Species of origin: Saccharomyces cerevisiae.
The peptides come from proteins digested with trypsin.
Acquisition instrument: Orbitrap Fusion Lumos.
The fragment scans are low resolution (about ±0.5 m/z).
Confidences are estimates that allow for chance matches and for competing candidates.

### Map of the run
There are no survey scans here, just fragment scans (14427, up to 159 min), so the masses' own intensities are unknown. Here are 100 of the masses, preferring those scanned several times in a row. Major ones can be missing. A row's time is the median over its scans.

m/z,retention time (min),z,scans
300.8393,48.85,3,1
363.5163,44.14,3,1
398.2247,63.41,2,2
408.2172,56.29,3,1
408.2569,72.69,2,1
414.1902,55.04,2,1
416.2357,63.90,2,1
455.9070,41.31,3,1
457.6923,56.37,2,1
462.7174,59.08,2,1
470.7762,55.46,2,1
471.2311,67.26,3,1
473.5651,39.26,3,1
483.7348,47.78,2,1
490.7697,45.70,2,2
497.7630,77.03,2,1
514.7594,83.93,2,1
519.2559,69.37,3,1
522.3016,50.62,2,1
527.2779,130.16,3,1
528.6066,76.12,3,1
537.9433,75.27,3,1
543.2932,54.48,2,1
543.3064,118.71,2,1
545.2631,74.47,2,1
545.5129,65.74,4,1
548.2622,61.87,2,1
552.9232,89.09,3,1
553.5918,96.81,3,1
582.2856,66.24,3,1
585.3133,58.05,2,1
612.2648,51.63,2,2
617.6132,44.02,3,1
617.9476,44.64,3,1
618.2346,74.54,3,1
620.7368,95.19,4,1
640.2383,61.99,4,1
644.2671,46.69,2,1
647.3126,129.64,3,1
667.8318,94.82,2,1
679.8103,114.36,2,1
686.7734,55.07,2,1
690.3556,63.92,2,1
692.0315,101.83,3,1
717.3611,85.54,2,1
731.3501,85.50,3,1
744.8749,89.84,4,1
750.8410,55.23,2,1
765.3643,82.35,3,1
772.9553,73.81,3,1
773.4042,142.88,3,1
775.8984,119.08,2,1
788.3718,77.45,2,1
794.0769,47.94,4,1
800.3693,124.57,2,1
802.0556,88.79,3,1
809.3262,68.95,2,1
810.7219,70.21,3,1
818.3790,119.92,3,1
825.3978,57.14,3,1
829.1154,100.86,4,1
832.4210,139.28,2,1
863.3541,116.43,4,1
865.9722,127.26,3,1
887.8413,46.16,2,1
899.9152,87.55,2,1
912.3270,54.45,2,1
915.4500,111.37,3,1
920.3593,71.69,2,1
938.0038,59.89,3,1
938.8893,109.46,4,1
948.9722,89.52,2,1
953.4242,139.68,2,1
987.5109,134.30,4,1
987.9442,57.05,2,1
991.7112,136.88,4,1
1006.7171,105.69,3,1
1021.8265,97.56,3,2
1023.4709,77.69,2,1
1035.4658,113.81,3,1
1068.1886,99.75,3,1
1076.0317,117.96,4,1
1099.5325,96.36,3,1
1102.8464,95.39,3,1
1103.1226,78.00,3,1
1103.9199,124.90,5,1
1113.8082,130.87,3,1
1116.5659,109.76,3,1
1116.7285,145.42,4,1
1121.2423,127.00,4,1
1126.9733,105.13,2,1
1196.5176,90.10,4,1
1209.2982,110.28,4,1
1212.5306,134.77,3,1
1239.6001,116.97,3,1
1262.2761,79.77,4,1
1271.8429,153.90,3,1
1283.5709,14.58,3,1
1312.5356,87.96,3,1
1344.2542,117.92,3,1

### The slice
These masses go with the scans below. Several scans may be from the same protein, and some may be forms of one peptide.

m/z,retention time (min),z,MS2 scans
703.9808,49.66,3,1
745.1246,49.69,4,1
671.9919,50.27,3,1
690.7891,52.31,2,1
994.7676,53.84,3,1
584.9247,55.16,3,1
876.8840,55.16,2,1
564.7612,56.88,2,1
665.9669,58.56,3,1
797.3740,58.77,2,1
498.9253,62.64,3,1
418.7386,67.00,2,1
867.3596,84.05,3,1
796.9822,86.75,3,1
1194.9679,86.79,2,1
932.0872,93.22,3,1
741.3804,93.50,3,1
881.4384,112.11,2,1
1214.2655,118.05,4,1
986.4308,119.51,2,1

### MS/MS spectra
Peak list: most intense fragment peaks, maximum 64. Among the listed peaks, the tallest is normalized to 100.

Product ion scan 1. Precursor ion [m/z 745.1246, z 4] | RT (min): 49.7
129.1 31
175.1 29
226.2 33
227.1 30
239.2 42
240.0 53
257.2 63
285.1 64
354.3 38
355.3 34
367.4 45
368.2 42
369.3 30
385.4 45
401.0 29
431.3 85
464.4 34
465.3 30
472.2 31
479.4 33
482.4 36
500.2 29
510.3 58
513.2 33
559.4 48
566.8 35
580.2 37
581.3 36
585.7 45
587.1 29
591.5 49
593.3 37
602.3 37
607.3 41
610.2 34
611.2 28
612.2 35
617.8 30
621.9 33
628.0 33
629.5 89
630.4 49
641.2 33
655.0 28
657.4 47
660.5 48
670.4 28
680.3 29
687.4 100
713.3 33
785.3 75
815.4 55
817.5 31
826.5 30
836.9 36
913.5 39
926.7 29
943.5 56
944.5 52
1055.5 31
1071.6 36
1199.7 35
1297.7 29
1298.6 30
Sequence: RQPQFQQQQQPQQQQQQQQQQQR 99%
Matched peaks:
129.1 31 a1
175.1 29 y1
226.2 33 ?
227.1 30 ?
239.2 42 ?
240.0 53 ?
257.2 63 a2
285.1 64 ?
354.3 38 a3
355.3 34 ?
367.4 45 ?
368.2 42 ?
369.3 30 ?
385.4 45 ?
401.0 29 ?
431.3 85 y3
464.4 34 ?
465.3 30 ?
472.2 31 ?
479.4 33 ?
482.4 36 ?
500.2 29 ?
510.3 58 b4
513.2 33 ?
559.4 48 y4
566.8 35 ?
580.2 37 ?
581.3 36 ?
585.7 45 ?
587.1 29 ?
591.5 49 ?
593.3 37 ?
602.3 37 ?
607.3 41 ?
610.2 34 ?
611.2 28 ?
612.2 35 ?
617.8 30 ?
621.9 33 ?
628.0 33 ?
629.5 89 ?
630.4 49 ?
641.2 33 ?
655.0 28 ?
657.4 47 b5
660.5 48 ?
670.4 28 y5-NH3
680.3 29 ?
687.4 100 y5
713.3 33 ?
785.3 75 b6
815.4 55 y6
817.5 31 ?
826.5 30 ?
836.9 36 ?
913.5 39 b7
926.7 29 ?
943.5 56 y7
944.5 52 ?
1055.5 31 ?
1071.6 36 y8
1199.7 35 y9
1297.7 29 b10
1298.6 30 y20++

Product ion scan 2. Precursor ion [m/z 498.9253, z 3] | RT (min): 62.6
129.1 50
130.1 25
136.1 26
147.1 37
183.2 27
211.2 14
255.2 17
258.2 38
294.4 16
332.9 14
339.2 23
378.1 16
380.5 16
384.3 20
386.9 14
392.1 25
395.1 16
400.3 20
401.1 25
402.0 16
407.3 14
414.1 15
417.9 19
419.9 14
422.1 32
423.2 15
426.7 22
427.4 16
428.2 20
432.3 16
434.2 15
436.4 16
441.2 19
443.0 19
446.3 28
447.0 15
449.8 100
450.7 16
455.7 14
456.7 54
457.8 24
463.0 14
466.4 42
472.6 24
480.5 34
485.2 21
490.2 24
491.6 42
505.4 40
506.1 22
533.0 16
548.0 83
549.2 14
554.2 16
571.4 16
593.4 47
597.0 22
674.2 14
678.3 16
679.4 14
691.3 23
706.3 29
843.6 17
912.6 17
Sequence: RTSTFLHS[Phospho]PIQK 99%
Matched peaks:
129.1 50 a1 or y1-H2O
130.1 25 ?
136.1 26 ?
147.1 37 y1
183.2 27 ?
211.2 14 ?
255.2 17 ?
258.2 38 b2
294.4 16 ?
332.9 14 ?
339.2 23 ?
378.1 16 ?
380.5 16 ?
384.3 20 ?
386.9 14 ?
392.1 25 ?
395.1 16 y6++
400.3 20 ?
401.1 25 ?
402.0 16 ?
407.3 14 ?
414.1 15 ?
417.9 19 ?
419.9 14 ?
422.1 32 b7++
423.2 15 ?
426.7 22 ?
427.4 16 ?
428.2 20 ?
432.3 16 ?
434.2 15 ?
436.4 16 ?
441.2 19 ?
443.0 19 ?
446.3 28 b4
447.0 15 ?
449.8 100 ?
450.7 16 ?
455.7 14 ?
456.7 54 b8-H3PO4++
457.8 24 ?
463.0 14 ?
466.4 42 parent-H3PO4+++
472.6 24 ?
480.5 34 ?
485.2 21 y4
490.2 24 ?
491.6 42 ?
505.4 40 b9-H3PO4++
506.1 22 ?
533.0 16 ?
548.0 83 ?
549.2 14 ?
554.2 16 b9++
571.4 16 ?
593.4 47 b5
597.0 22 ?
674.2 14 ?
678.3 16 ?
679.4 14 ?
691.3 23 ?
706.3 29 b6
843.6 17 ?
912.6 17 ?

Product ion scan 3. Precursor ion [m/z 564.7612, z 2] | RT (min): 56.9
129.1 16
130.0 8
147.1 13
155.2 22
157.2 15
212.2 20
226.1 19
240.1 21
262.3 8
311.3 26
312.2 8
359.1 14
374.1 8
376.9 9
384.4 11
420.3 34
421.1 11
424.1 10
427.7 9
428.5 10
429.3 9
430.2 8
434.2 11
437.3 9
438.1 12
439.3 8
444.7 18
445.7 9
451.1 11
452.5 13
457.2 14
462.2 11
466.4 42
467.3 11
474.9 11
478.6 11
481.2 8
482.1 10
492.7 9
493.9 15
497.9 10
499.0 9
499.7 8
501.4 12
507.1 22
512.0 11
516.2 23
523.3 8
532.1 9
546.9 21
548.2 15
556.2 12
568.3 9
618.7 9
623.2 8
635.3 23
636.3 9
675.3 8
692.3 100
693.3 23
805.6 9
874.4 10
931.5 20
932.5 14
Sequence: VGS[Phospho]IGSQSASR 99%
Matched peaks:
129.1 16 a2
130.0 8 ?
147.1 13 ?
155.2 22 ?
157.2 15 b2
212.2 20 ?
226.1 19 b3-H3PO4
240.1 21 ?
262.3 8 y2
311.3 26 ?
312.2 8 ?
359.1 14 ?
374.1 8 ?
376.9 9 ?
384.4 11 ?
420.3 34 y4
421.1 11 y4 iso1
424.1 10 ?
427.7 9 ?
428.5 10 ?
429.3 9 ?
430.2 8 ?
434.2 11 ?
437.3 9 b4
438.1 12 ?
439.3 8 ?
444.7 18 ?
445.7 9 ?
451.1 11 ?
452.5 13 ?
457.2 14 ?
462.2 11 ?
466.4 42 y10-H3PO4++
467.3 11 ?
474.9 11 ?
478.6 11 ?
481.2 8 ?
482.1 10 ?
492.7 9 ?
493.9 15 ?
497.9 10 ?
499.0 9 ?
499.7 8 ?
501.4 12 ?
507.1 22 ?
512.0 11 ?
516.2 23 ?
523.3 8 ?
532.1 9 ?
546.9 21 ?
548.2 15 y5
556.2 12 ?
568.3 9 ?
618.7 9 ?
623.2 8 ?
635.3 23 y6
636.3 9 y6 iso1
675.3 8 y7-NH3
692.3 100 y7
693.3 23 y7 iso1
805.6 9 y8
874.4 10 y9-H3PO4
931.5 20 y10-H3PO4
932.5 14 y10-H3PO4 iso1

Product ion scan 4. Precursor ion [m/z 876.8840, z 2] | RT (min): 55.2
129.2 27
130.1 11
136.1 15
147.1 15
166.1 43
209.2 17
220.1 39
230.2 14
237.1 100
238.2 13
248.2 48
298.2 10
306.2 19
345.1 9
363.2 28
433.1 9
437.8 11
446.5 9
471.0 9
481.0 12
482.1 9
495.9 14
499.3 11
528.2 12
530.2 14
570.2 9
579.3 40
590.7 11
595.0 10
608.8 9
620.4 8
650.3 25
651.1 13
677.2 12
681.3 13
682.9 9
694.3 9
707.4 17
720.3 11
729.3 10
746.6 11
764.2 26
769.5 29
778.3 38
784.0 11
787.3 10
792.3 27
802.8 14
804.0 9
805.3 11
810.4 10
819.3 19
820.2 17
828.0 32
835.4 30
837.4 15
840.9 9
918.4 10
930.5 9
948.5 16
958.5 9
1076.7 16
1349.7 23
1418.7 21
Sequence: VHS[Phospho]GSEQLANASEDTK 95%
Matched peaks:
129.2 27 y1-H2O
130.1 11 ?
136.1 15 ?
147.1 15 y1
166.1 43 ?
209.2 17 a2
220.1 39 ?
230.2 14 y2-H2O
237.1 100 b2
238.2 13 ?
248.2 48 y2
298.2 10 ?
306.2 19 b3-H3PO4
345.1 9 ?
363.2 28 y3 or b4-H3PO4
433.1 9 a4
437.8 11 ?
446.5 9 b9-H3PO4++
471.0 9 ?
481.0 12 ?
482.1 9 ?
495.9 14 ?
499.3 11 ?
528.2 12 ?
530.2 14 b5-H2O
570.2 9 ?
579.3 40 y5 or b6-H3PO4
590.7 11 ?
595.0 10 ?
608.8 9 ?
620.4 8 ?
650.3 25 y6
651.1 13 y6 iso1
677.2 12 b6
681.3 13 ?
682.9 9 ?
694.3 9 ?
707.4 17 b7-H3PO4
720.3 11 ?
729.3 10 ?
746.6 11 ?
764.2 26 y7
769.5 29 ?
778.3 38 y15-H3PO4++
784.0 11 ?
787.3 10 b7-H2O
792.3 27 ?
802.8 14 ?
804.0 9 ?
805.3 11 b7
810.4 10 ?
819.3 19 ?
820.2 17 ?
828.0 32 parent-H3PO4++
835.4 30 y8
837.4 15 ?
840.9 9 ?
918.4 10 b8
930.5 9 y9-H2O
948.5 16 y9
958.5 9 ?
1076.7 16 ?
1349.7 23 y13
1418.7 21 y14-H3PO4

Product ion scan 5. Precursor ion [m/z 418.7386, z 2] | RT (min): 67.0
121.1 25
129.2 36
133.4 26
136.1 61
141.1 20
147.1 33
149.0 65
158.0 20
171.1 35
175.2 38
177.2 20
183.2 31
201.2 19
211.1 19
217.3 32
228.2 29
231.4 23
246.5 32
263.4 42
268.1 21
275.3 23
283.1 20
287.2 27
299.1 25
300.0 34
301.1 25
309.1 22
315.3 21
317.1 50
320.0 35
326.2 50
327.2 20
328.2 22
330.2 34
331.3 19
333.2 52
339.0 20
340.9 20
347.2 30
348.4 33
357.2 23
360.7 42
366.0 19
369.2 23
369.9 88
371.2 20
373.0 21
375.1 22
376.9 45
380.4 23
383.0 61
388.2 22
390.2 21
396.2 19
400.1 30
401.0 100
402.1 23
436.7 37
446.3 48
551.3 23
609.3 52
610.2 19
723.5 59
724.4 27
Sequence: LNYITGR 85% or something else 15%
Matched peaks:
121.1 25 ?
129.2 36 ?
133.4 26 ?
136.1 61 immonium Y
141.1 20 ?
147.1 33 ?
149.0 65 ?
158.0 20 ?
171.1 35 ?
175.2 38 y1
177.2 20 ?
183.2 31 ?
201.2 19 ?
211.1 19 b2-NH3
217.3 32 ?
228.2 29 b2
231.4 23 ?
246.5 32 ?
263.4 42 ?
268.1 21 ?
275.3 23 ?
283.1 20 ?
287.2 27 ?
299.1 25 ?
300.0 34 ?
301.1 25 ?
309.1 22 ?
315.3 21 ?
317.1 50 ?
320.0 35 ?
326.2 50 ?
327.2 20 ?
328.2 22 ?
330.2 34 ?
331.3 19 ?
333.2 52 y3
339.0 20 ?
340.9 20 ?
347.2 30 ?
348.4 33 ?
357.2 23 ?
360.7 42 ?
366.0 19 ?
369.2 23 ?
369.9 88 ?
371.2 20 ?
373.0 21 ?
375.1 22 ?
376.9 45 ?
380.4 23 ?
383.0 61 ?
388.2 22 ?
390.2 21 ?
396.2 19 ?
400.1 30 ?
401.0 100 ?
402.1 23 ?
436.7 37 ?
446.3 48 y4
551.3 23 ?
609.3 52 y5
610.2 19 y5 iso1
723.5 59 y6
724.4 27 y6 iso1

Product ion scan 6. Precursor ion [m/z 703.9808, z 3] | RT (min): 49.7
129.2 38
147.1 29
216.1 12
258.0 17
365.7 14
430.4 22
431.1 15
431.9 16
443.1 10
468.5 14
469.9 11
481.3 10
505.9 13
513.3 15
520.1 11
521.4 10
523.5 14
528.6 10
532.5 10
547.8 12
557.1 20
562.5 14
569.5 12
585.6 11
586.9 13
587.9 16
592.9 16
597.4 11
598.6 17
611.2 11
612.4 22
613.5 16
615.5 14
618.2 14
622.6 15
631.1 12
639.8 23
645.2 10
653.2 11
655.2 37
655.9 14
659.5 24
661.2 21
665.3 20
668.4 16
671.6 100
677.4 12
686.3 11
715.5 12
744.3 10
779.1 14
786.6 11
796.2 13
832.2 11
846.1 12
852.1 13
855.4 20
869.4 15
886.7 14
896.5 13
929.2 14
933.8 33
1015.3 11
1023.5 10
Sequence: not identified

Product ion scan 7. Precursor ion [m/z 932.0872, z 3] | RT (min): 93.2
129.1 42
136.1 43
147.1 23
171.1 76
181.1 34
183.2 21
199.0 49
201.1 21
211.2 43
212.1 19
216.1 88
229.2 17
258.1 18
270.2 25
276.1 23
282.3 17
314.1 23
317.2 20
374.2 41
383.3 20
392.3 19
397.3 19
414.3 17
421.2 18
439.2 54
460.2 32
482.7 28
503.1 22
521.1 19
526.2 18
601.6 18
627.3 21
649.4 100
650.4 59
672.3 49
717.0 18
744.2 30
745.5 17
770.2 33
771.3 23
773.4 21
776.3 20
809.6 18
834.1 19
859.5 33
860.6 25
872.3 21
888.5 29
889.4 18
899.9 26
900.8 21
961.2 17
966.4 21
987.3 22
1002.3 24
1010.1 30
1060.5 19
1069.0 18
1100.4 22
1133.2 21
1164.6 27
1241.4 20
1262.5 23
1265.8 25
Sequence: SQTDESQSNSGFSRQES[Phospho]PLPLYEK 85% or something else 15%
Matched peaks:
129.1 42 y1-H2O
136.1 43 immonium Y
147.1 23 y1
171.1 76 ?
181.1 34 ?
183.2 21 ?
199.0 49 b2-NH3
201.1 21 ?
211.2 43 ?
212.1 19 ?
216.1 88 b2
229.2 17 ?
258.1 18 y2-H2O
270.2 25 ?
276.1 23 y2
282.3 17 ?
314.1 23 ?
317.2 20 b3
374.2 41 ?
383.3 20 ?
392.3 19 ?
397.3 19 ?
414.3 17 ?
421.2 18 y3-H2O
439.2 54 y3
460.2 32 ?
482.7 28 ?
503.1 22 ?
521.1 19 ?
526.2 18 ?
601.6 18 ?
627.3 21 ?
649.4 100 y5
650.4 59 ?
672.3 49 ?
717.0 18 ?
744.2 30 ?
745.5 17 y19+++ or y6-NH3
770.2 33 ?
771.3 23 ?
773.4 21 ?
776.3 20 b7
809.6 18 ?
834.1 19 ?
859.5 33 y7
860.6 25 ?
872.3 21 ?
888.5 29 ?
889.4 18 ?
899.9 26 ?
900.8 21 ?
961.2 17 y17-H3PO4++
966.4 21 y16++
987.3 22 ?
1002.3 24 ?
1010.1 30 y17++
1060.5 19 ?
1069.0 18 ?
1100.4 22 ?
1133.2 21 y20-H3PO4++
1164.6 27 ?
1241.4 20 y22-H3PO4++
1262.5 23 ?
1265.8 25 ?

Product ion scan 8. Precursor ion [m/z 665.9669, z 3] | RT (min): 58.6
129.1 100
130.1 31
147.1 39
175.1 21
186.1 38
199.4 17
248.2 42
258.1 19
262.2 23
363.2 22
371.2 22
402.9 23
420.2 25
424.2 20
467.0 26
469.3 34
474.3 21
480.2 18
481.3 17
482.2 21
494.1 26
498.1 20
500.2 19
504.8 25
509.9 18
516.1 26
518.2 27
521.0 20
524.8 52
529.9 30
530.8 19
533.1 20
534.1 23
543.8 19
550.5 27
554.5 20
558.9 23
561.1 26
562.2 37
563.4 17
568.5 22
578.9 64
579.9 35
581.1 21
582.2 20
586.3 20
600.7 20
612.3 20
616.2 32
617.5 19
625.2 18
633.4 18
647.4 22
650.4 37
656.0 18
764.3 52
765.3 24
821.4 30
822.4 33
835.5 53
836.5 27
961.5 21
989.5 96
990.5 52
Relative to scan 4, the neutral mass is about 243.13 Da heavier. Shared peaks include that scan's y1, y2, y6, y7 and y8. Shifted by that mass: that scan's b2 to 480.2 (b4 here).
Sequence: DKVHS[Phospho]GSEQLANASEDTK 65% or DKVHSGS[Phospho]EQLANASEDTK 35%
The doubt is over which residue is modified.
Matched peaks, taking the likeliest candidate:
129.1 100 y1-H2O
130.1 31 ?
147.1 39 y1
175.1 21 ?
186.1 38 ?
199.4 17 ?
248.2 42 y2
258.1 19 ?
262.2 23 ?
363.2 22 y3
371.2 22 ?
402.9 23 ?
420.2 25 ?
424.2 20 ?
467.0 26 ?
469.3 34 ?
474.3 21 y4-H2O
480.2 18 b4
481.3 17 ?
482.2 21 ?
494.1 26 ?
498.1 20 ?
500.2 19 ?
504.8 25 ?
509.9 18 ?
516.1 26 ?
518.2 27 ?
521.0 20 ?
524.8 52 b9++
529.9 30 ?
530.8 19 ?
533.1 20 ?
534.1 23 ?
543.8 19 ?
550.5 27 ?
554.5 20 ?
558.9 23 ?
561.1 26 ?
562.2 37 ?
563.4 17 ?
568.5 22 ?
578.9 64 ?
579.9 35 ?
581.1 21 b10++
582.2 20 ?
586.3 20 ?
600.7 20 ?
612.3 20 ?
616.2 32 ?
617.5 19 ?
625.2 18 ?
633.4 18 ?
647.4 22 ?
650.4 37 y6
656.0 18 ?
764.3 52 y7
765.3 24 y7 iso1
821.4 30 ?
822.4 33 b8-H3PO4
835.5 53 y8
836.5 27 y8 iso1
961.5 21 ?
989.5 96 ?
990.5 52 ?

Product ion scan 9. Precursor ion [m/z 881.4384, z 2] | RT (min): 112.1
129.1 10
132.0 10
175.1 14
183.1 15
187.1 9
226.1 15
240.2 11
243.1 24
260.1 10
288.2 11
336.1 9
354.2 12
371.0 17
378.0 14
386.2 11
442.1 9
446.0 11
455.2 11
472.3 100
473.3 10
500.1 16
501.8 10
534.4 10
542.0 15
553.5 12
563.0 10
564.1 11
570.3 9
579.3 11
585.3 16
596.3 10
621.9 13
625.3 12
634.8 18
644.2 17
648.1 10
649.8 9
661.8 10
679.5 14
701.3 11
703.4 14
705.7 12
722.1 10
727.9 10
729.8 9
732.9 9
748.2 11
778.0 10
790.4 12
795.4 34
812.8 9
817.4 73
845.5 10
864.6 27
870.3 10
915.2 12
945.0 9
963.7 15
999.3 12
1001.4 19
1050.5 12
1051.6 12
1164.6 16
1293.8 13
Sequence: NQQENSVS[Phospho]PILPISR 98%
Matched peaks:
129.1 10 ?
132.0 10 ?
175.1 14 y1
183.1 15 ?
187.1 9 ?
226.1 15 b2-NH3
240.2 11 ?
243.1 24 b2
260.1 10 ?
288.2 11 ?
336.1 9 ?
354.2 12 b3-NH3
371.0 17 b3
378.0 14 ?
386.2 11 ?
442.1 9 ?
446.0 11 ?
455.2 11 y4-NH3
472.3 100 y4
473.3 10 y4 iso1
500.1 16 b4
501.8 10 ?
534.4 10 ?
542.0 15 ?
553.5 12 ?
563.0 10 ?
564.1 11 ?
570.3 9 ?
579.3 11 ?
585.3 16 y5
596.3 10 ?
621.9 13 ?
625.3 12 ?
634.8 18 ?
644.2 17 ?
648.1 10 ?
649.8 9 ?
661.8 10 ?
679.5 14 ?
701.3 11 b6
703.4 14 ?
705.7 12 ?
722.1 10 ?
727.9 10 ?
729.8 9 ?
732.9 9 ?
748.2 11 ?
778.0 10 ?
790.4 12 ?
795.4 34 y7
812.8 9 ?
817.4 73 ?
845.5 10 ?
864.6 27 y8-H3PO4
870.3 10 ?
915.2 12 ?
945.0 9 ?
963.7 15 ?
999.3 12 ?
1001.4 19 ?
1050.5 12 y10-H3PO4
1051.6 12 ?
1164.6 16 y11-H3PO4
1293.8 13 ?

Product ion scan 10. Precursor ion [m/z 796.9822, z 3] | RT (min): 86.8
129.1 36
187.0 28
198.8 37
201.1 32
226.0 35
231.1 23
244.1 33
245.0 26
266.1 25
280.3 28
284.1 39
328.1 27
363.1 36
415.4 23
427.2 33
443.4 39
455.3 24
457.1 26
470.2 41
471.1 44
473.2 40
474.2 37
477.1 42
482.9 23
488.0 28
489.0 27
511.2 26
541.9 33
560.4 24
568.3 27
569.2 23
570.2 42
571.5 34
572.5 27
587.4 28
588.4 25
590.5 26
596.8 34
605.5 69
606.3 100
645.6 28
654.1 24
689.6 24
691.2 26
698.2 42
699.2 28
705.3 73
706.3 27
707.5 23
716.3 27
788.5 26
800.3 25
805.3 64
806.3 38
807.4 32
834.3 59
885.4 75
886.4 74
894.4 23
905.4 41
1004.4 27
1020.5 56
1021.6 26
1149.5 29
Sequence: ENEDVEVDT[Phospho]EEDAEVENSEK 99%
Matched peaks:
129.1 36 y1-H2O
187.0 28 ?
198.8 37 ?
201.1 32 ?
226.0 35 ?
231.1 23 ?
244.1 33 b2
245.0 26 ?
266.1 25 ?
280.3 28 ?
284.1 39 ?
328.1 27 ?
363.1 36 y3
415.4 23 ?
427.2 33 ?
443.4 39 ?
455.3 24 ?
457.1 26 ?
470.2 41 b4-H2O
471.1 44 ?
473.2 40 ?
474.2 37 ?
477.1 42 y4
482.9 23 ?
488.0 28 b4
489.0 27 ?
511.2 26 ?
541.9 33 ?
560.4 24 ?
568.3 27 ?
569.2 23 ?
570.2 42 ?
571.5 34 ?
572.5 27 ?
587.4 28 b5
588.4 25 ?
590.5 26 ?
596.8 34 ?
605.5 69 ?
606.3 100 y5
645.6 28 ?
654.1 24 ?
689.6 24 ?
691.2 26 ?
698.2 42 b6-H2O
699.2 28 ?
705.3 73 y6
706.3 27 y6 iso1
707.5 23 ?
716.3 27 b6
788.5 26 ?
800.3 25 ?
805.3 64 ?
806.3 38 ?
807.4 32 ?
834.3 59 y7
885.4 75 ?
886.4 74 ?
894.4 23 ?
905.4 41 y8
1004.4 27 ?
1020.5 56 y9
1021.6 26 y9 iso1
1149.5 29 y10

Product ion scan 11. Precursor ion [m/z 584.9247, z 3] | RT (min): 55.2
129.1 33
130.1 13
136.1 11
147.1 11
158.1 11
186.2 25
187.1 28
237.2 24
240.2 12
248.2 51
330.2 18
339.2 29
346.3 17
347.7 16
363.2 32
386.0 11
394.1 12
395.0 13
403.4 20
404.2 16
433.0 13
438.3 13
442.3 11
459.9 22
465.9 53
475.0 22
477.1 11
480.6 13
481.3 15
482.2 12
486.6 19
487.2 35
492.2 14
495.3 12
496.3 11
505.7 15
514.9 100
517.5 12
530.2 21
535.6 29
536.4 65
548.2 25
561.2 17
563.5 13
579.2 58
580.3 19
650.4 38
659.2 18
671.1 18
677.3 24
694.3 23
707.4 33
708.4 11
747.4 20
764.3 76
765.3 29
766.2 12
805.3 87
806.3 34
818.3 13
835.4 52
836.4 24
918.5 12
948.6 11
Same neutral mass as scan 4, in a different charge state and at about the same time. The peaks in common include scan 4's b7, b8, y1, y2, y6, y7, y8 and y9.
Sequence: VHS[Phospho]GSEQLANASEDTK 95%
Matched peaks:
129.1 33 y1-H2O
130.1 13 ?
136.1 11 ?
147.1 11 y1
158.1 11 ?
186.2 25 ?
187.1 28 ?
237.2 24 b2
240.2 12 ?
248.2 51 y2
330.2 18 ?
339.2 29 b6++
346.3 17 ?
347.7 16 ?
363.2 32 y3
386.0 11 ?
394.1 12 ?
395.0 13 ?
403.4 20 b7++
404.2 16 ?
433.0 13 ?
438.3 13 ?
442.3 11 ?
459.9 22 b8++
465.9 53 ?
475.0 22 y9++
477.1 11 ?
480.6 13 ?
481.3 15 ?
482.2 12 ?
486.6 19 ?
487.2 35 ?
492.2 14 y4
495.3 12 b9++
496.3 11 ?
505.7 15 ?
514.9 100 ?
517.5 12 ?
530.2 21 ?
535.6 29 ?
536.4 65 ?
548.2 25 b5
561.2 17 y5-H2O
563.5 13 ?
579.2 58 ?
580.3 19 ?
650.4 38 y6
659.2 18 b6-H2O
671.1 18 ?
677.3 24 b6
694.3 23 ?
707.4 33 b7-H3PO4
708.4 11 b7-H3PO4 iso1
747.4 20 ?
764.3 76 y7
765.3 29 y7 iso1
766.2 12 ?
805.3 87 b7
806.3 34 b7 iso1
818.3 13 y8-NH3 or y15-H2O++
835.4 52 y8
836.4 24 y8 iso1
918.5 12 b8
948.6 11 y9

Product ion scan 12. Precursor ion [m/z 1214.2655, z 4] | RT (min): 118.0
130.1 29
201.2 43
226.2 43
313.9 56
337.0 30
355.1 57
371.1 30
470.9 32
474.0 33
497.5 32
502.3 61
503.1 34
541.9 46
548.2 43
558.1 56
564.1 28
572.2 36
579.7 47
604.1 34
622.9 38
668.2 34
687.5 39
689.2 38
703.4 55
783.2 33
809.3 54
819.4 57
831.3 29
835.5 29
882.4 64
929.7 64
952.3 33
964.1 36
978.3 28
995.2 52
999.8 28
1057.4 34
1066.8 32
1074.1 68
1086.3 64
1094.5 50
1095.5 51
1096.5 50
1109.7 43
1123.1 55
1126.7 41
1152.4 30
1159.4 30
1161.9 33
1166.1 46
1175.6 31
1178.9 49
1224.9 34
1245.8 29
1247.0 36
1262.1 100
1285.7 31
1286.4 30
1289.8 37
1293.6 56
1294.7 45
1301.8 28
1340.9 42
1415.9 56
Sequence: no peptide assigned

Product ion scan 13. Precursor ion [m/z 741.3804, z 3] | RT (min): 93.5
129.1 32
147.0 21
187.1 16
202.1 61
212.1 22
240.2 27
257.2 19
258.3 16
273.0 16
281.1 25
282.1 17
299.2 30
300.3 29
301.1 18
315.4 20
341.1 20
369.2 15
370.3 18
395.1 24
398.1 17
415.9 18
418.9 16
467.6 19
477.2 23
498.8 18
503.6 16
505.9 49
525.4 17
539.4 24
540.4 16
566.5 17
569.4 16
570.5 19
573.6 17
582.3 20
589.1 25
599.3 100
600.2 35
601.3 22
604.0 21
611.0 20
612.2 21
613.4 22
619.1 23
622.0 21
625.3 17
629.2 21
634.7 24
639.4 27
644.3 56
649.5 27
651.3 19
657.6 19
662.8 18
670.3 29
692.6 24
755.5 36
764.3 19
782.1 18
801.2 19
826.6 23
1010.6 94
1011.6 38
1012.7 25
Sequence: SNASS[Phospho]PTSSLTVPNSVIQKPK 40% or SNAS[Phospho]SPTSSLTVPNSVIQKPK 10% or SNASSPTSS[Phospho]LTVPNSVIQKPK 10% or SNASSPTS[Phospho]SLTVPNSVIQKPK 10% or something else 30%
The doubt is over which residue is modified.
Matched peaks, taking the likeliest candidate:
129.1 32 y1-H2O
147.0 21 y1
187.1 16 ?
202.1 61 b2
212.1 22 ?
240.2 27 ?
257.2 19 ?
258.3 16 ?
273.0 16 b3
281.1 25 ?
282.1 17 ?
299.2 30 ?
300.3 29 ?
301.1 18 ?
315.4 20 ?
341.1 20 ?
369.2 15 ?
370.3 18 ?
395.1 24 ?
398.1 17 ?
415.9 18 ?
418.9 16 ?
467.6 19 ?
477.2 23 ?
498.8 18 ?
503.6 16 ?
505.9 49 y9++
525.4 17 ?
539.4 24 ?
540.4 16 ?
566.5 17 ?
569.4 16 ?
570.5 19 ?
573.6 17 ?
582.3 20 ?
589.1 25 ?
599.3 100 ?
600.2 35 ?
601.3 22 ?
604.0 21 ?
611.0 20 ?
612.2 21 ?
613.4 22 y5
619.1 23 ?
622.0 21 y17+++
625.3 17 ?
629.2 21 ?
634.7 24 ?
639.4 27 ?
644.3 56 ?
649.5 27 ?
651.3 19 ?
657.6 19 ?
662.8 18 y12++
670.3 29 ?
692.6 24 ?
755.5 36 ?
764.3 19 ?
782.1 18 ?
801.2 19 ?
826.6 23 ?
1010.6 94 y9
1011.6 38 y9 iso1
1012.7 25 ?

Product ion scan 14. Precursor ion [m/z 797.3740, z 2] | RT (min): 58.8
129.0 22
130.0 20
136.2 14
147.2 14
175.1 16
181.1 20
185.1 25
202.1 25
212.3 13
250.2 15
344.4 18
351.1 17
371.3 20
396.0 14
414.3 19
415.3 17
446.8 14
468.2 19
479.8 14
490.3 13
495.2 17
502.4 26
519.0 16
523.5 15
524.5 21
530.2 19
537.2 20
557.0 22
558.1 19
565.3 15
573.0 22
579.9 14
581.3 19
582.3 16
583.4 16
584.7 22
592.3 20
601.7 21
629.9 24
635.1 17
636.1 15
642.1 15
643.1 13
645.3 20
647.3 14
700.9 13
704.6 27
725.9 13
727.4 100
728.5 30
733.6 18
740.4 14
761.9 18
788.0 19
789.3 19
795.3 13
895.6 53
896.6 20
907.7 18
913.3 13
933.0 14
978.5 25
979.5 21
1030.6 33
Sequence: QTSNST[Phospho]PAPQNQIK 50% or QTSNS[Phospho]TPAPQNQIK 20% or QT[Phospho]SNSTPAPQNQIK 20% or QTS[Phospho]NSTPAPQNQIK 5%
The doubt is over which residue is modified.
Matched peaks, taking the likeliest candidate:
129.0 22 ?
130.0 20 ?
136.2 14 ?
147.2 14 y1
175.1 16 ?
181.1 20 ?
185.1 25 ?
202.1 25 a2
212.3 13 b2-H2O
250.2 15 ?
344.4 18 ?
351.1 17 ?
371.3 20 y3-NH3
396.0 14 ?
414.3 19 b4-NH3
415.3 17 ?
446.8 14 ?
468.2 19 ?
479.8 14 ?
490.3 13 a5
495.2 17 ?
502.4 26 y4
519.0 16 ?
523.5 15 ?
524.5 21 ?
530.2 19 ?
537.2 20 ?
557.0 22 ?
558.1 19 ?
565.3 15 ?
573.0 22 ?
579.9 14 ?
581.3 19 ?
582.3 16 ?
583.4 16 ?
584.7 22 ?
592.3 20 ?
601.7 21 ?
629.9 24 ?
635.1 17 ?
636.1 15 ?
642.1 15 ?
643.1 13 ?
645.3 20 ?
647.3 14 ?
700.9 13 ?
704.6 27 ?
725.9 13 ?
727.4 100 y6
728.5 30 y6 iso1
733.6 18 y13++
740.4 14 ?
761.9 18 ?
788.0 19 ?
789.3 19 ?
795.3 13 ?
895.6 53 y8
896.6 20 y8 iso1
907.7 18 ?
913.3 13 ?
933.0 14 ?
978.5 25 y9-H3PO4
979.5 21 ?
1030.6 33 ?

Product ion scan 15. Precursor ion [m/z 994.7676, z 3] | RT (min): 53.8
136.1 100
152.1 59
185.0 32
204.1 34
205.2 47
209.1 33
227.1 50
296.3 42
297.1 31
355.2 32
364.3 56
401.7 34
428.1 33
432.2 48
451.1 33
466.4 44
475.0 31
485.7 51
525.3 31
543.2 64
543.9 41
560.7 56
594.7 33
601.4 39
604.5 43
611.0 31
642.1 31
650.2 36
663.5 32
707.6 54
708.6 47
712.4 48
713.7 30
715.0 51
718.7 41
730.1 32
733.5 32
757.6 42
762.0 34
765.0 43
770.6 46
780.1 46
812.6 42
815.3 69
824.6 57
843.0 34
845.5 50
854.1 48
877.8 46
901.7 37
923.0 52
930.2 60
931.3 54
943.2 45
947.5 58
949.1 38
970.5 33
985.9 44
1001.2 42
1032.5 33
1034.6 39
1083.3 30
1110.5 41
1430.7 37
Sequence: HASVSHNS[Phospho]QGPQNQPEQEGQSDQDIGK 70% or HASVS[Phospho]HNSQGPQNQPEQEGQSDQDIGK 20% or HAS[Phospho]VSHNSQGPQNQPEQEGQSDQDIGK 5%
The doubt is over which residue is modified.
Matched peaks, taking the likeliest candidate:
136.1 100 ?
152.1 59 ?
185.0 32 ?
204.1 34 y2
205.2 47 ?
209.1 33 b2
227.1 50 ?
296.3 42 b3
297.1 31 ?
355.2 32 ?
364.3 56 ?
401.7 34 b8-H3PO4++
428.1 33 ?
432.2 48 y4
451.1 33 ?
466.4 44 ?
475.0 31 ?
485.7 51 ?
525.3 31 ?
543.2 64 ?
543.9 41 ?
560.7 56 ?
594.7 33 ?
601.4 39 ?
604.5 43 ?
611.0 31 ?
642.1 31 ?
650.2 36 ?
663.5 32 ?
707.6 54 ?
708.6 47 ?
712.4 48 ?
713.7 30 ?
715.0 51 ?
718.7 41 ?
730.1 32 ?
733.5 32 b7
757.6 42 ?
762.0 34 ?
765.0 43 ?
770.6 46 ?
780.1 46 y14++
812.6 42 ?
815.3 69 ?
824.6 57 ?
843.0 34 ?
845.5 50 ?
854.1 48 ?
877.8 46 ?
901.7 37 ?
923.0 52 ?
930.2 60 ?
931.3 54 ?
943.2 45 ?
947.5 58 y9
949.1 38 ?
970.5 33 ?
985.9 44 ?
1001.2 42 ?
1032.5 33 ?
1034.6 39 ?
1083.3 30 ?
1110.5 41 ?
1430.7 37 y13

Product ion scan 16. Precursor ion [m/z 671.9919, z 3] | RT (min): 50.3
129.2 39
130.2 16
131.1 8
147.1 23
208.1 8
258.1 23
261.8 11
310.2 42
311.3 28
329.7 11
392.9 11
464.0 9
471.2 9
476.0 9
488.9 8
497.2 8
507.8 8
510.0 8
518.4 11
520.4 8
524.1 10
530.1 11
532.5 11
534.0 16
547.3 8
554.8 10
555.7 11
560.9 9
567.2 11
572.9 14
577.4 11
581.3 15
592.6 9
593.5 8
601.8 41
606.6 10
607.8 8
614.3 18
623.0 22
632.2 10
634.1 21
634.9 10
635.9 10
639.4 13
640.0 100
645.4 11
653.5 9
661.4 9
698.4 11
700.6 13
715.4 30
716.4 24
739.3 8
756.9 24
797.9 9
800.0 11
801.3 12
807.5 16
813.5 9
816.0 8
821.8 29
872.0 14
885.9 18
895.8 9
Sequence: DTQSAVNFLSLSQVM[Oxidation]DDK 35% or something else 65%
Matched peaks:
129.2 39 y1-H2O
130.2 16 ?
131.1 8 ?
147.1 23 y1
208.1 8 ?
258.1 23 ?
261.8 11 ?
310.2 42 ?
311.3 28 ?
329.7 11 ?
392.9 11 ?
464.0 9 ?
471.2 9 ?
476.0 9 ?
488.9 8 b9++
497.2 8 ?
507.8 8 ?
510.0 8 ?
518.4 11 ?
520.4 8 ?
524.1 10 y4
530.1 11 ?
532.5 11 b10++
534.0 16 ?
547.3 8 ?
554.8 10 ?
555.7 11 ?
560.9 9 ?
567.2 11 ?
572.9 14 ?
577.4 11 ?
581.3 15 ?
592.6 9 ?
593.5 8 ?
601.8 41 ?
606.6 10 ?
607.8 8 ?
614.3 18 ?
623.0 22 ?
632.2 10 b12++
634.1 21 ?
634.9 10 ?
635.9 10 ?
639.4 13 ?
640.0 100 ?
645.4 11 ?
653.5 9 ?
661.4 9 ?
698.4 11 ?
700.6 13 ?
715.4 30 ?
716.4 24 ?
739.3 8 ?
756.9 24 ?
797.9 9 ?
800.0 11 ?
801.3 12 ?
807.5 16 ?
813.5 9 ?
816.0 8 ?
821.8 29 ?
872.0 14 ?
885.9 18 ?
895.8 9 ?

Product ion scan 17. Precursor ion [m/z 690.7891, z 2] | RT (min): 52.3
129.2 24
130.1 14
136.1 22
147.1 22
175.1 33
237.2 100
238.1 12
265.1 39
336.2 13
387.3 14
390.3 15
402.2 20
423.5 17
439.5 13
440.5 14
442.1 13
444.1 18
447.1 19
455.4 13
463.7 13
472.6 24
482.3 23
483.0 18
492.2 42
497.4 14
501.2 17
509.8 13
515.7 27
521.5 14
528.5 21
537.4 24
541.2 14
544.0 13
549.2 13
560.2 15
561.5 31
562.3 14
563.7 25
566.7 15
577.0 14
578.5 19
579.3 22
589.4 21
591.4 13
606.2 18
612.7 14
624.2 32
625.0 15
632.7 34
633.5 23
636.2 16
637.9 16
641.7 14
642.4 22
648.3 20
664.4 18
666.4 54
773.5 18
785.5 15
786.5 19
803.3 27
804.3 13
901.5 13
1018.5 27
Sequence: TYTNHSSS[Phospho]FTR 50% or TYTNHSSSFT[Phospho]R 25% or TYTNHSS[Phospho]SFTR 15%
The doubt is over which residue is modified.
Matched peaks, taking the likeliest candidate:
129.2 24 ?
130.1 14 ?
136.1 22 immonium Y
147.1 22 ?
175.1 33 y1
237.2 100 a2
238.1 12 ?
265.1 39 b2
336.2 13 ?
387.3 14 ?
390.3 15 ?
402.2 20 ?
423.5 17 ?
439.5 13 ?
440.5 14 ?
442.1 13 ?
444.1 18 ?
447.1 19 ?
455.4 13 ?
463.7 13 ?
472.6 24 ?
482.3 23 ?
483.0 18 ?
492.2 42 y4-H3PO4
497.4 14 ?
501.2 17 ?
509.8 13 ?
515.7 27 ?
521.5 14 ?
528.5 21 ?
537.4 24 ?
541.2 14 ?
544.0 13 ?
549.2 13 ?
560.2 15 ?
561.5 31 ?
562.3 14 ?
563.7 25 ?
566.7 15 ?
577.0 14 ?
578.5 19 ?
579.3 22 y5-H3PO4
589.4 21 ?
591.4 13 ?
606.2 18 ?
612.7 14 ?
624.2 32 ?
625.0 15 ?
632.7 34 ?
633.5 23 ?
636.2 16 ?
637.9 16 ?
641.7 14 ?
642.4 22 ?
648.3 20 ?
664.4 18 ?
666.4 54 y6-H3PO4
773.5 18 ?
785.5 15 ?
786.5 19 ?
803.3 27 y7-H3PO4
804.3 13 y7-H3PO4 iso1
901.5 13 y7
1018.5 27 y9-H3PO4

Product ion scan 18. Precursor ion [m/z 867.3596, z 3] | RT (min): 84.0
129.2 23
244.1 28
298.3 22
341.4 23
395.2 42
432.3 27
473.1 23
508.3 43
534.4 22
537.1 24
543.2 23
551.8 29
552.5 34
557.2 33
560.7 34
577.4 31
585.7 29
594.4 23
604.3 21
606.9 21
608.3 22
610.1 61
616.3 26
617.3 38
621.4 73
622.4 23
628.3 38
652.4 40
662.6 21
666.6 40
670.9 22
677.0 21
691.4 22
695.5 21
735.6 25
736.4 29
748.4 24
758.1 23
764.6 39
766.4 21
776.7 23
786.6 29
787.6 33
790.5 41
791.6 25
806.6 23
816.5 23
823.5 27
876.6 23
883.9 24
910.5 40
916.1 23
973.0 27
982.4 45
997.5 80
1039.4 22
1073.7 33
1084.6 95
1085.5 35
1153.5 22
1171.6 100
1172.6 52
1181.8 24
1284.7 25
Sequence: GS[Phospho]NSNSS[Phospho]RHDNLSSSSSDIIYGR 30% or GSNS[Phospho]NSS[Phospho]RHDNLSSSSSDIIYGR 25% or GS[Phospho]NSNS[Phospho]SRHDNLSSSSSDIIYGR 15% or GSNS[Phospho]NS[Phospho]SRHDNLSSSSSDIIYGR 10% or something else 20%
The doubt is over which residue is modified.
Matched peaks, taking the likeliest candidate:
129.2 23 ?
244.1 28 ?
298.3 22 ?
341.4 23 ?
395.2 42 y3
432.3 27 ?
473.1 23 ?
508.3 43 y4
534.4 22 ?
537.1 24 ?
543.2 23 ?
551.8 29 ?
552.5 34 ?
557.2 33 ?
560.7 34 ?
577.4 31 ?
585.7 29 ?
594.4 23 ?
604.3 21 y5-NH3
606.9 21 ?
608.3 22 ?
610.1 61 b11-H3PO4++ or b6-NH3
616.3 26 ?
617.3 38 ?
621.4 73 y5
622.4 23 y5 iso1
628.3 38 ?
652.4 40 ?
662.6 21 ?
666.6 40 ?
670.9 22 ?
677.0 21 ?
691.4 22 ?
695.5 21 ?
735.6 25 ?
736.4 29 y6
748.4 24 y14-H2O++
758.1 23 ?
764.6 39 ?
766.4 21 ?
776.7 23 ?
786.6 29 ?
787.6 33 ?
790.5 41 b21+++
791.6 25 ?
806.6 23 ?
816.5 23 ?
823.5 27 y7
876.6 23 ?
883.9 24 b17-H3PO4++
910.5 40 y8
916.1 23 ?
973.0 27 ?
982.4 45 ?
997.5 80 y9
1039.4 22 ?
1073.7 33 ?
1084.6 95 y10
1085.5 35 y10 iso1
1153.5 22 y11-H2O
1171.6 100 y11
1172.6 52 y11 iso1
1181.8 24 ?
1284.7 25 y12

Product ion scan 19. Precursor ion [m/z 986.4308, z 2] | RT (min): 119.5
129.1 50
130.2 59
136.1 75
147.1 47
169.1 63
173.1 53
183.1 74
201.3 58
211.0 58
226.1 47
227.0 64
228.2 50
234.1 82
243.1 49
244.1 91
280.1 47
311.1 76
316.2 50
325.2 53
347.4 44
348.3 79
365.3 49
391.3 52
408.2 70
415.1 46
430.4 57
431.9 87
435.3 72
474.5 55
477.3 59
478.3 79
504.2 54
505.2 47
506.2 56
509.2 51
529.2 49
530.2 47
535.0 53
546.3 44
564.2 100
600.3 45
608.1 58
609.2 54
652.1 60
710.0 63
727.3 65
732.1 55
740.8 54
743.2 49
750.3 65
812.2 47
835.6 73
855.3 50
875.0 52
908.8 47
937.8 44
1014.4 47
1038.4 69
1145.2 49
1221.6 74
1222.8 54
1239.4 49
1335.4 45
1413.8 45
Sequence: ENIS[Phospho]PINSYFYESNSK 90% or ENISPINS[Phospho]YFYESNSK 5%
The doubt is over which residue is modified.
Matched peaks, taking the likeliest candidate:
129.1 50 ?
130.2 59 ?
136.1 75 immonium Y
147.1 47 y1
169.1 63 ?
173.1 53 ?
183.1 74 ?
201.3 58 ?
211.0 58 ?
226.1 47 b2-H2O
227.0 64 b2-NH3
228.2 50 ?
234.1 82 y2
243.1 49 ?
244.1 91 b2
280.1 47 ?
311.1 76 ?
316.2 50 ?
325.2 53 ?
347.4 44 ?
348.3 79 y3
365.3 49 ?
391.3 52 ?
408.2 70 ?
415.1 46 ?
430.4 57 ?
431.9 87 ?
435.3 72 y4
474.5 55 ?
477.3 59 ?
478.3 79 ?
504.2 54 ?
505.2 47 ?
506.2 56 b4-H2O
509.2 51 ?
529.2 49 ?
530.2 47 ?
535.0 53 ?
546.3 44 ?
564.2 100 y5
600.3 45 ?
608.1 58 ?
609.2 54 ?
652.1 60 ?
710.0 63 ?
727.3 65 y6
732.1 55 ?
740.8 54 ?
743.2 49 ?
750.3 65 b7-H3PO4
812.2 47 ?
835.6 73 ?
855.3 50 ?
875.0 52 ?
908.8 47 ?
937.8 44 parent-H3PO4++
1014.4 47 ?
1038.4 69 ?
1145.2 49 ?
1221.6 74 ?
1222.8 54 ?
1239.4 49 ?
1335.4 45 ?
1413.8 45 ?

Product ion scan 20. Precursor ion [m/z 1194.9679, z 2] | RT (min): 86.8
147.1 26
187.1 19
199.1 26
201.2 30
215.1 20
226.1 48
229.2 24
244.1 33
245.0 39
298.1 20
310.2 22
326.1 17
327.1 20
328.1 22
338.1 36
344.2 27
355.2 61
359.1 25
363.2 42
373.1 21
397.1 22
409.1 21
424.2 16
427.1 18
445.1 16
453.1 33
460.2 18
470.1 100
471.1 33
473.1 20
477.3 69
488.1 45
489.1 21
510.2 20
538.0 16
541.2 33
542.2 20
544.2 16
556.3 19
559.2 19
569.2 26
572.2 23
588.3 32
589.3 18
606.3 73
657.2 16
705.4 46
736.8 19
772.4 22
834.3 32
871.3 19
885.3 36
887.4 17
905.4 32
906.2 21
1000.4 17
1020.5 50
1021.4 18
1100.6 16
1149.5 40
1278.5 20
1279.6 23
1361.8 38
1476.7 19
The same neutral mass as scan 10, in a different charge state and at about the same time. Recurring here: scan 10's y3, y4, y5, y6, y7, y8, y9 and y10.
Sequence: ENEDVEVDT[Phospho]EEDAEVENSEK 99%
Matched peaks:
147.1 26 y1
187.1 19 ?
199.1 26 ?
201.2 30 ?
215.1 20 ?
226.1 48 b2-H2O
229.2 24 ?
244.1 33 b2
245.0 39 ?
298.1 20 ?
310.2 22 ?
326.1 17 ?
327.1 20 ?
328.1 22 ?
338.1 36 ?
344.2 27 ?
355.2 61 b3-H2O
359.1 25 ?
363.2 42 y3
373.1 21 b3
397.1 22 ?
409.1 21 ?
424.2 16 ?
427.1 18 ?
445.1 16 ?
453.1 33 ?
460.2 18 y4-NH3 or a4
470.1 100 b4-H2O
471.1 33 b4-H2O iso1
473.1 20 ?
477.3 69 y4
488.1 45 b4
489.1 21 ?
510.2 20 ?
538.0 16 ?
541.2 33 ?
542.2 20 ?
544.2 16 ?
556.3 19 ?
559.2 19 a5
569.2 26 b5-H2O
572.2 23 ?
588.3 32 ?
589.3 18 ?
606.3 73 y5
657.2 16 ?
705.4 46 y6
736.8 19 ?
772.4 22 ?
834.3 32 y7
871.3 19 ?
885.3 36 ?
887.4 17 y8-H2O
905.4 32 y8
906.2 21 y8 iso1
1000.4 17 ?
1020.5 50 y9
1021.4 18 y9 iso1
1100.6 16 ?
1149.5 40 y10
1278.5 20 y11
1279.6 23 ?
1361.8 38 ?
1476.7 19 y13-H3PO4

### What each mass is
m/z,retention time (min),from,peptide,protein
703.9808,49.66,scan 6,unknown,-
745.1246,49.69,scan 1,RQPQFQQQQQPQQQQQQQQQQQR,ATG13
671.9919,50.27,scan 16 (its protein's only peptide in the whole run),DTQSAVNFLSLSQVM[Oxidation]DDK (only a guess),"SLX4, if the peptide is right (rests on one peptide)"
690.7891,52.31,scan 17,TYTNHSSS[Phospho]FTR (site uncertain),SAP1
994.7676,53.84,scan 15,HASVSHNS[Phospho]QGPQNQPEQEGQSDQDIGK (site uncertain),ATG13
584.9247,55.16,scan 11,VHS[Phospho]GSEQLANASEDTK,YRB2
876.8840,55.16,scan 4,VHS[Phospho]GSEQLANASEDTK,YRB2
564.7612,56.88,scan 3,VGS[Phospho]IGSQSASR,ATG13
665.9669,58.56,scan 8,DKVHS[Phospho]GSEQLANASEDTK (site uncertain),YRB2
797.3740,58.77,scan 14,QTSNST[Phospho]PAPQNQIK (site uncertain),SCS2
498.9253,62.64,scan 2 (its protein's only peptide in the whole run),RTSTFLHS[Phospho]PIQK,WSC4 (rests on one peptide)
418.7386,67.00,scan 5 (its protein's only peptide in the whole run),LNYITGR,ADE2 (rests on one peptide)
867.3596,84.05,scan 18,GS[Phospho]NSNSS[Phospho]RHDNLSSSSSDIIYGR (site uncertain),CCC1
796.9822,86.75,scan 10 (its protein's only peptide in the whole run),ENEDVEVDT[Phospho]EEDAEVENSEK,YFR016C (rests on one peptide)
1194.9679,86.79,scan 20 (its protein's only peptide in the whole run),ENEDVEVDT[Phospho]EEDAEVENSEK,YFR016C (rests on one peptide)
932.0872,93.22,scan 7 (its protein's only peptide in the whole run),SQTDESQSNSGFSRQES[Phospho]PLPLYEK,YJL193W (rests on one peptide)
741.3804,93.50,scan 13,SNASS[Phospho]PTSSLTVPNSVIQKPK (only a guess),"SAP1, if the peptide is right"
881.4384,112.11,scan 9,NQQENSVS[Phospho]PILPISR,MTC4
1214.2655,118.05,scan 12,unknown,-
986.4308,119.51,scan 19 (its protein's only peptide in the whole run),ENIS[Phospho]PINSYFYESNSK (site uncertain),SKM1 (rests on one peptide)

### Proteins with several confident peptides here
- Scans 1, 3 and 15: 3 peptides of Autophagy-related protein 13 (ATG13, Q06628). These scans cover residues 278-327 and 377-387 of its 738 residues.
- Scans 4, 8 and 11: 2 peptides of Ran-specific GTPase-activating protein 2 (YRB2, P40517). These scans cover residues 175-192 of its 327 residues.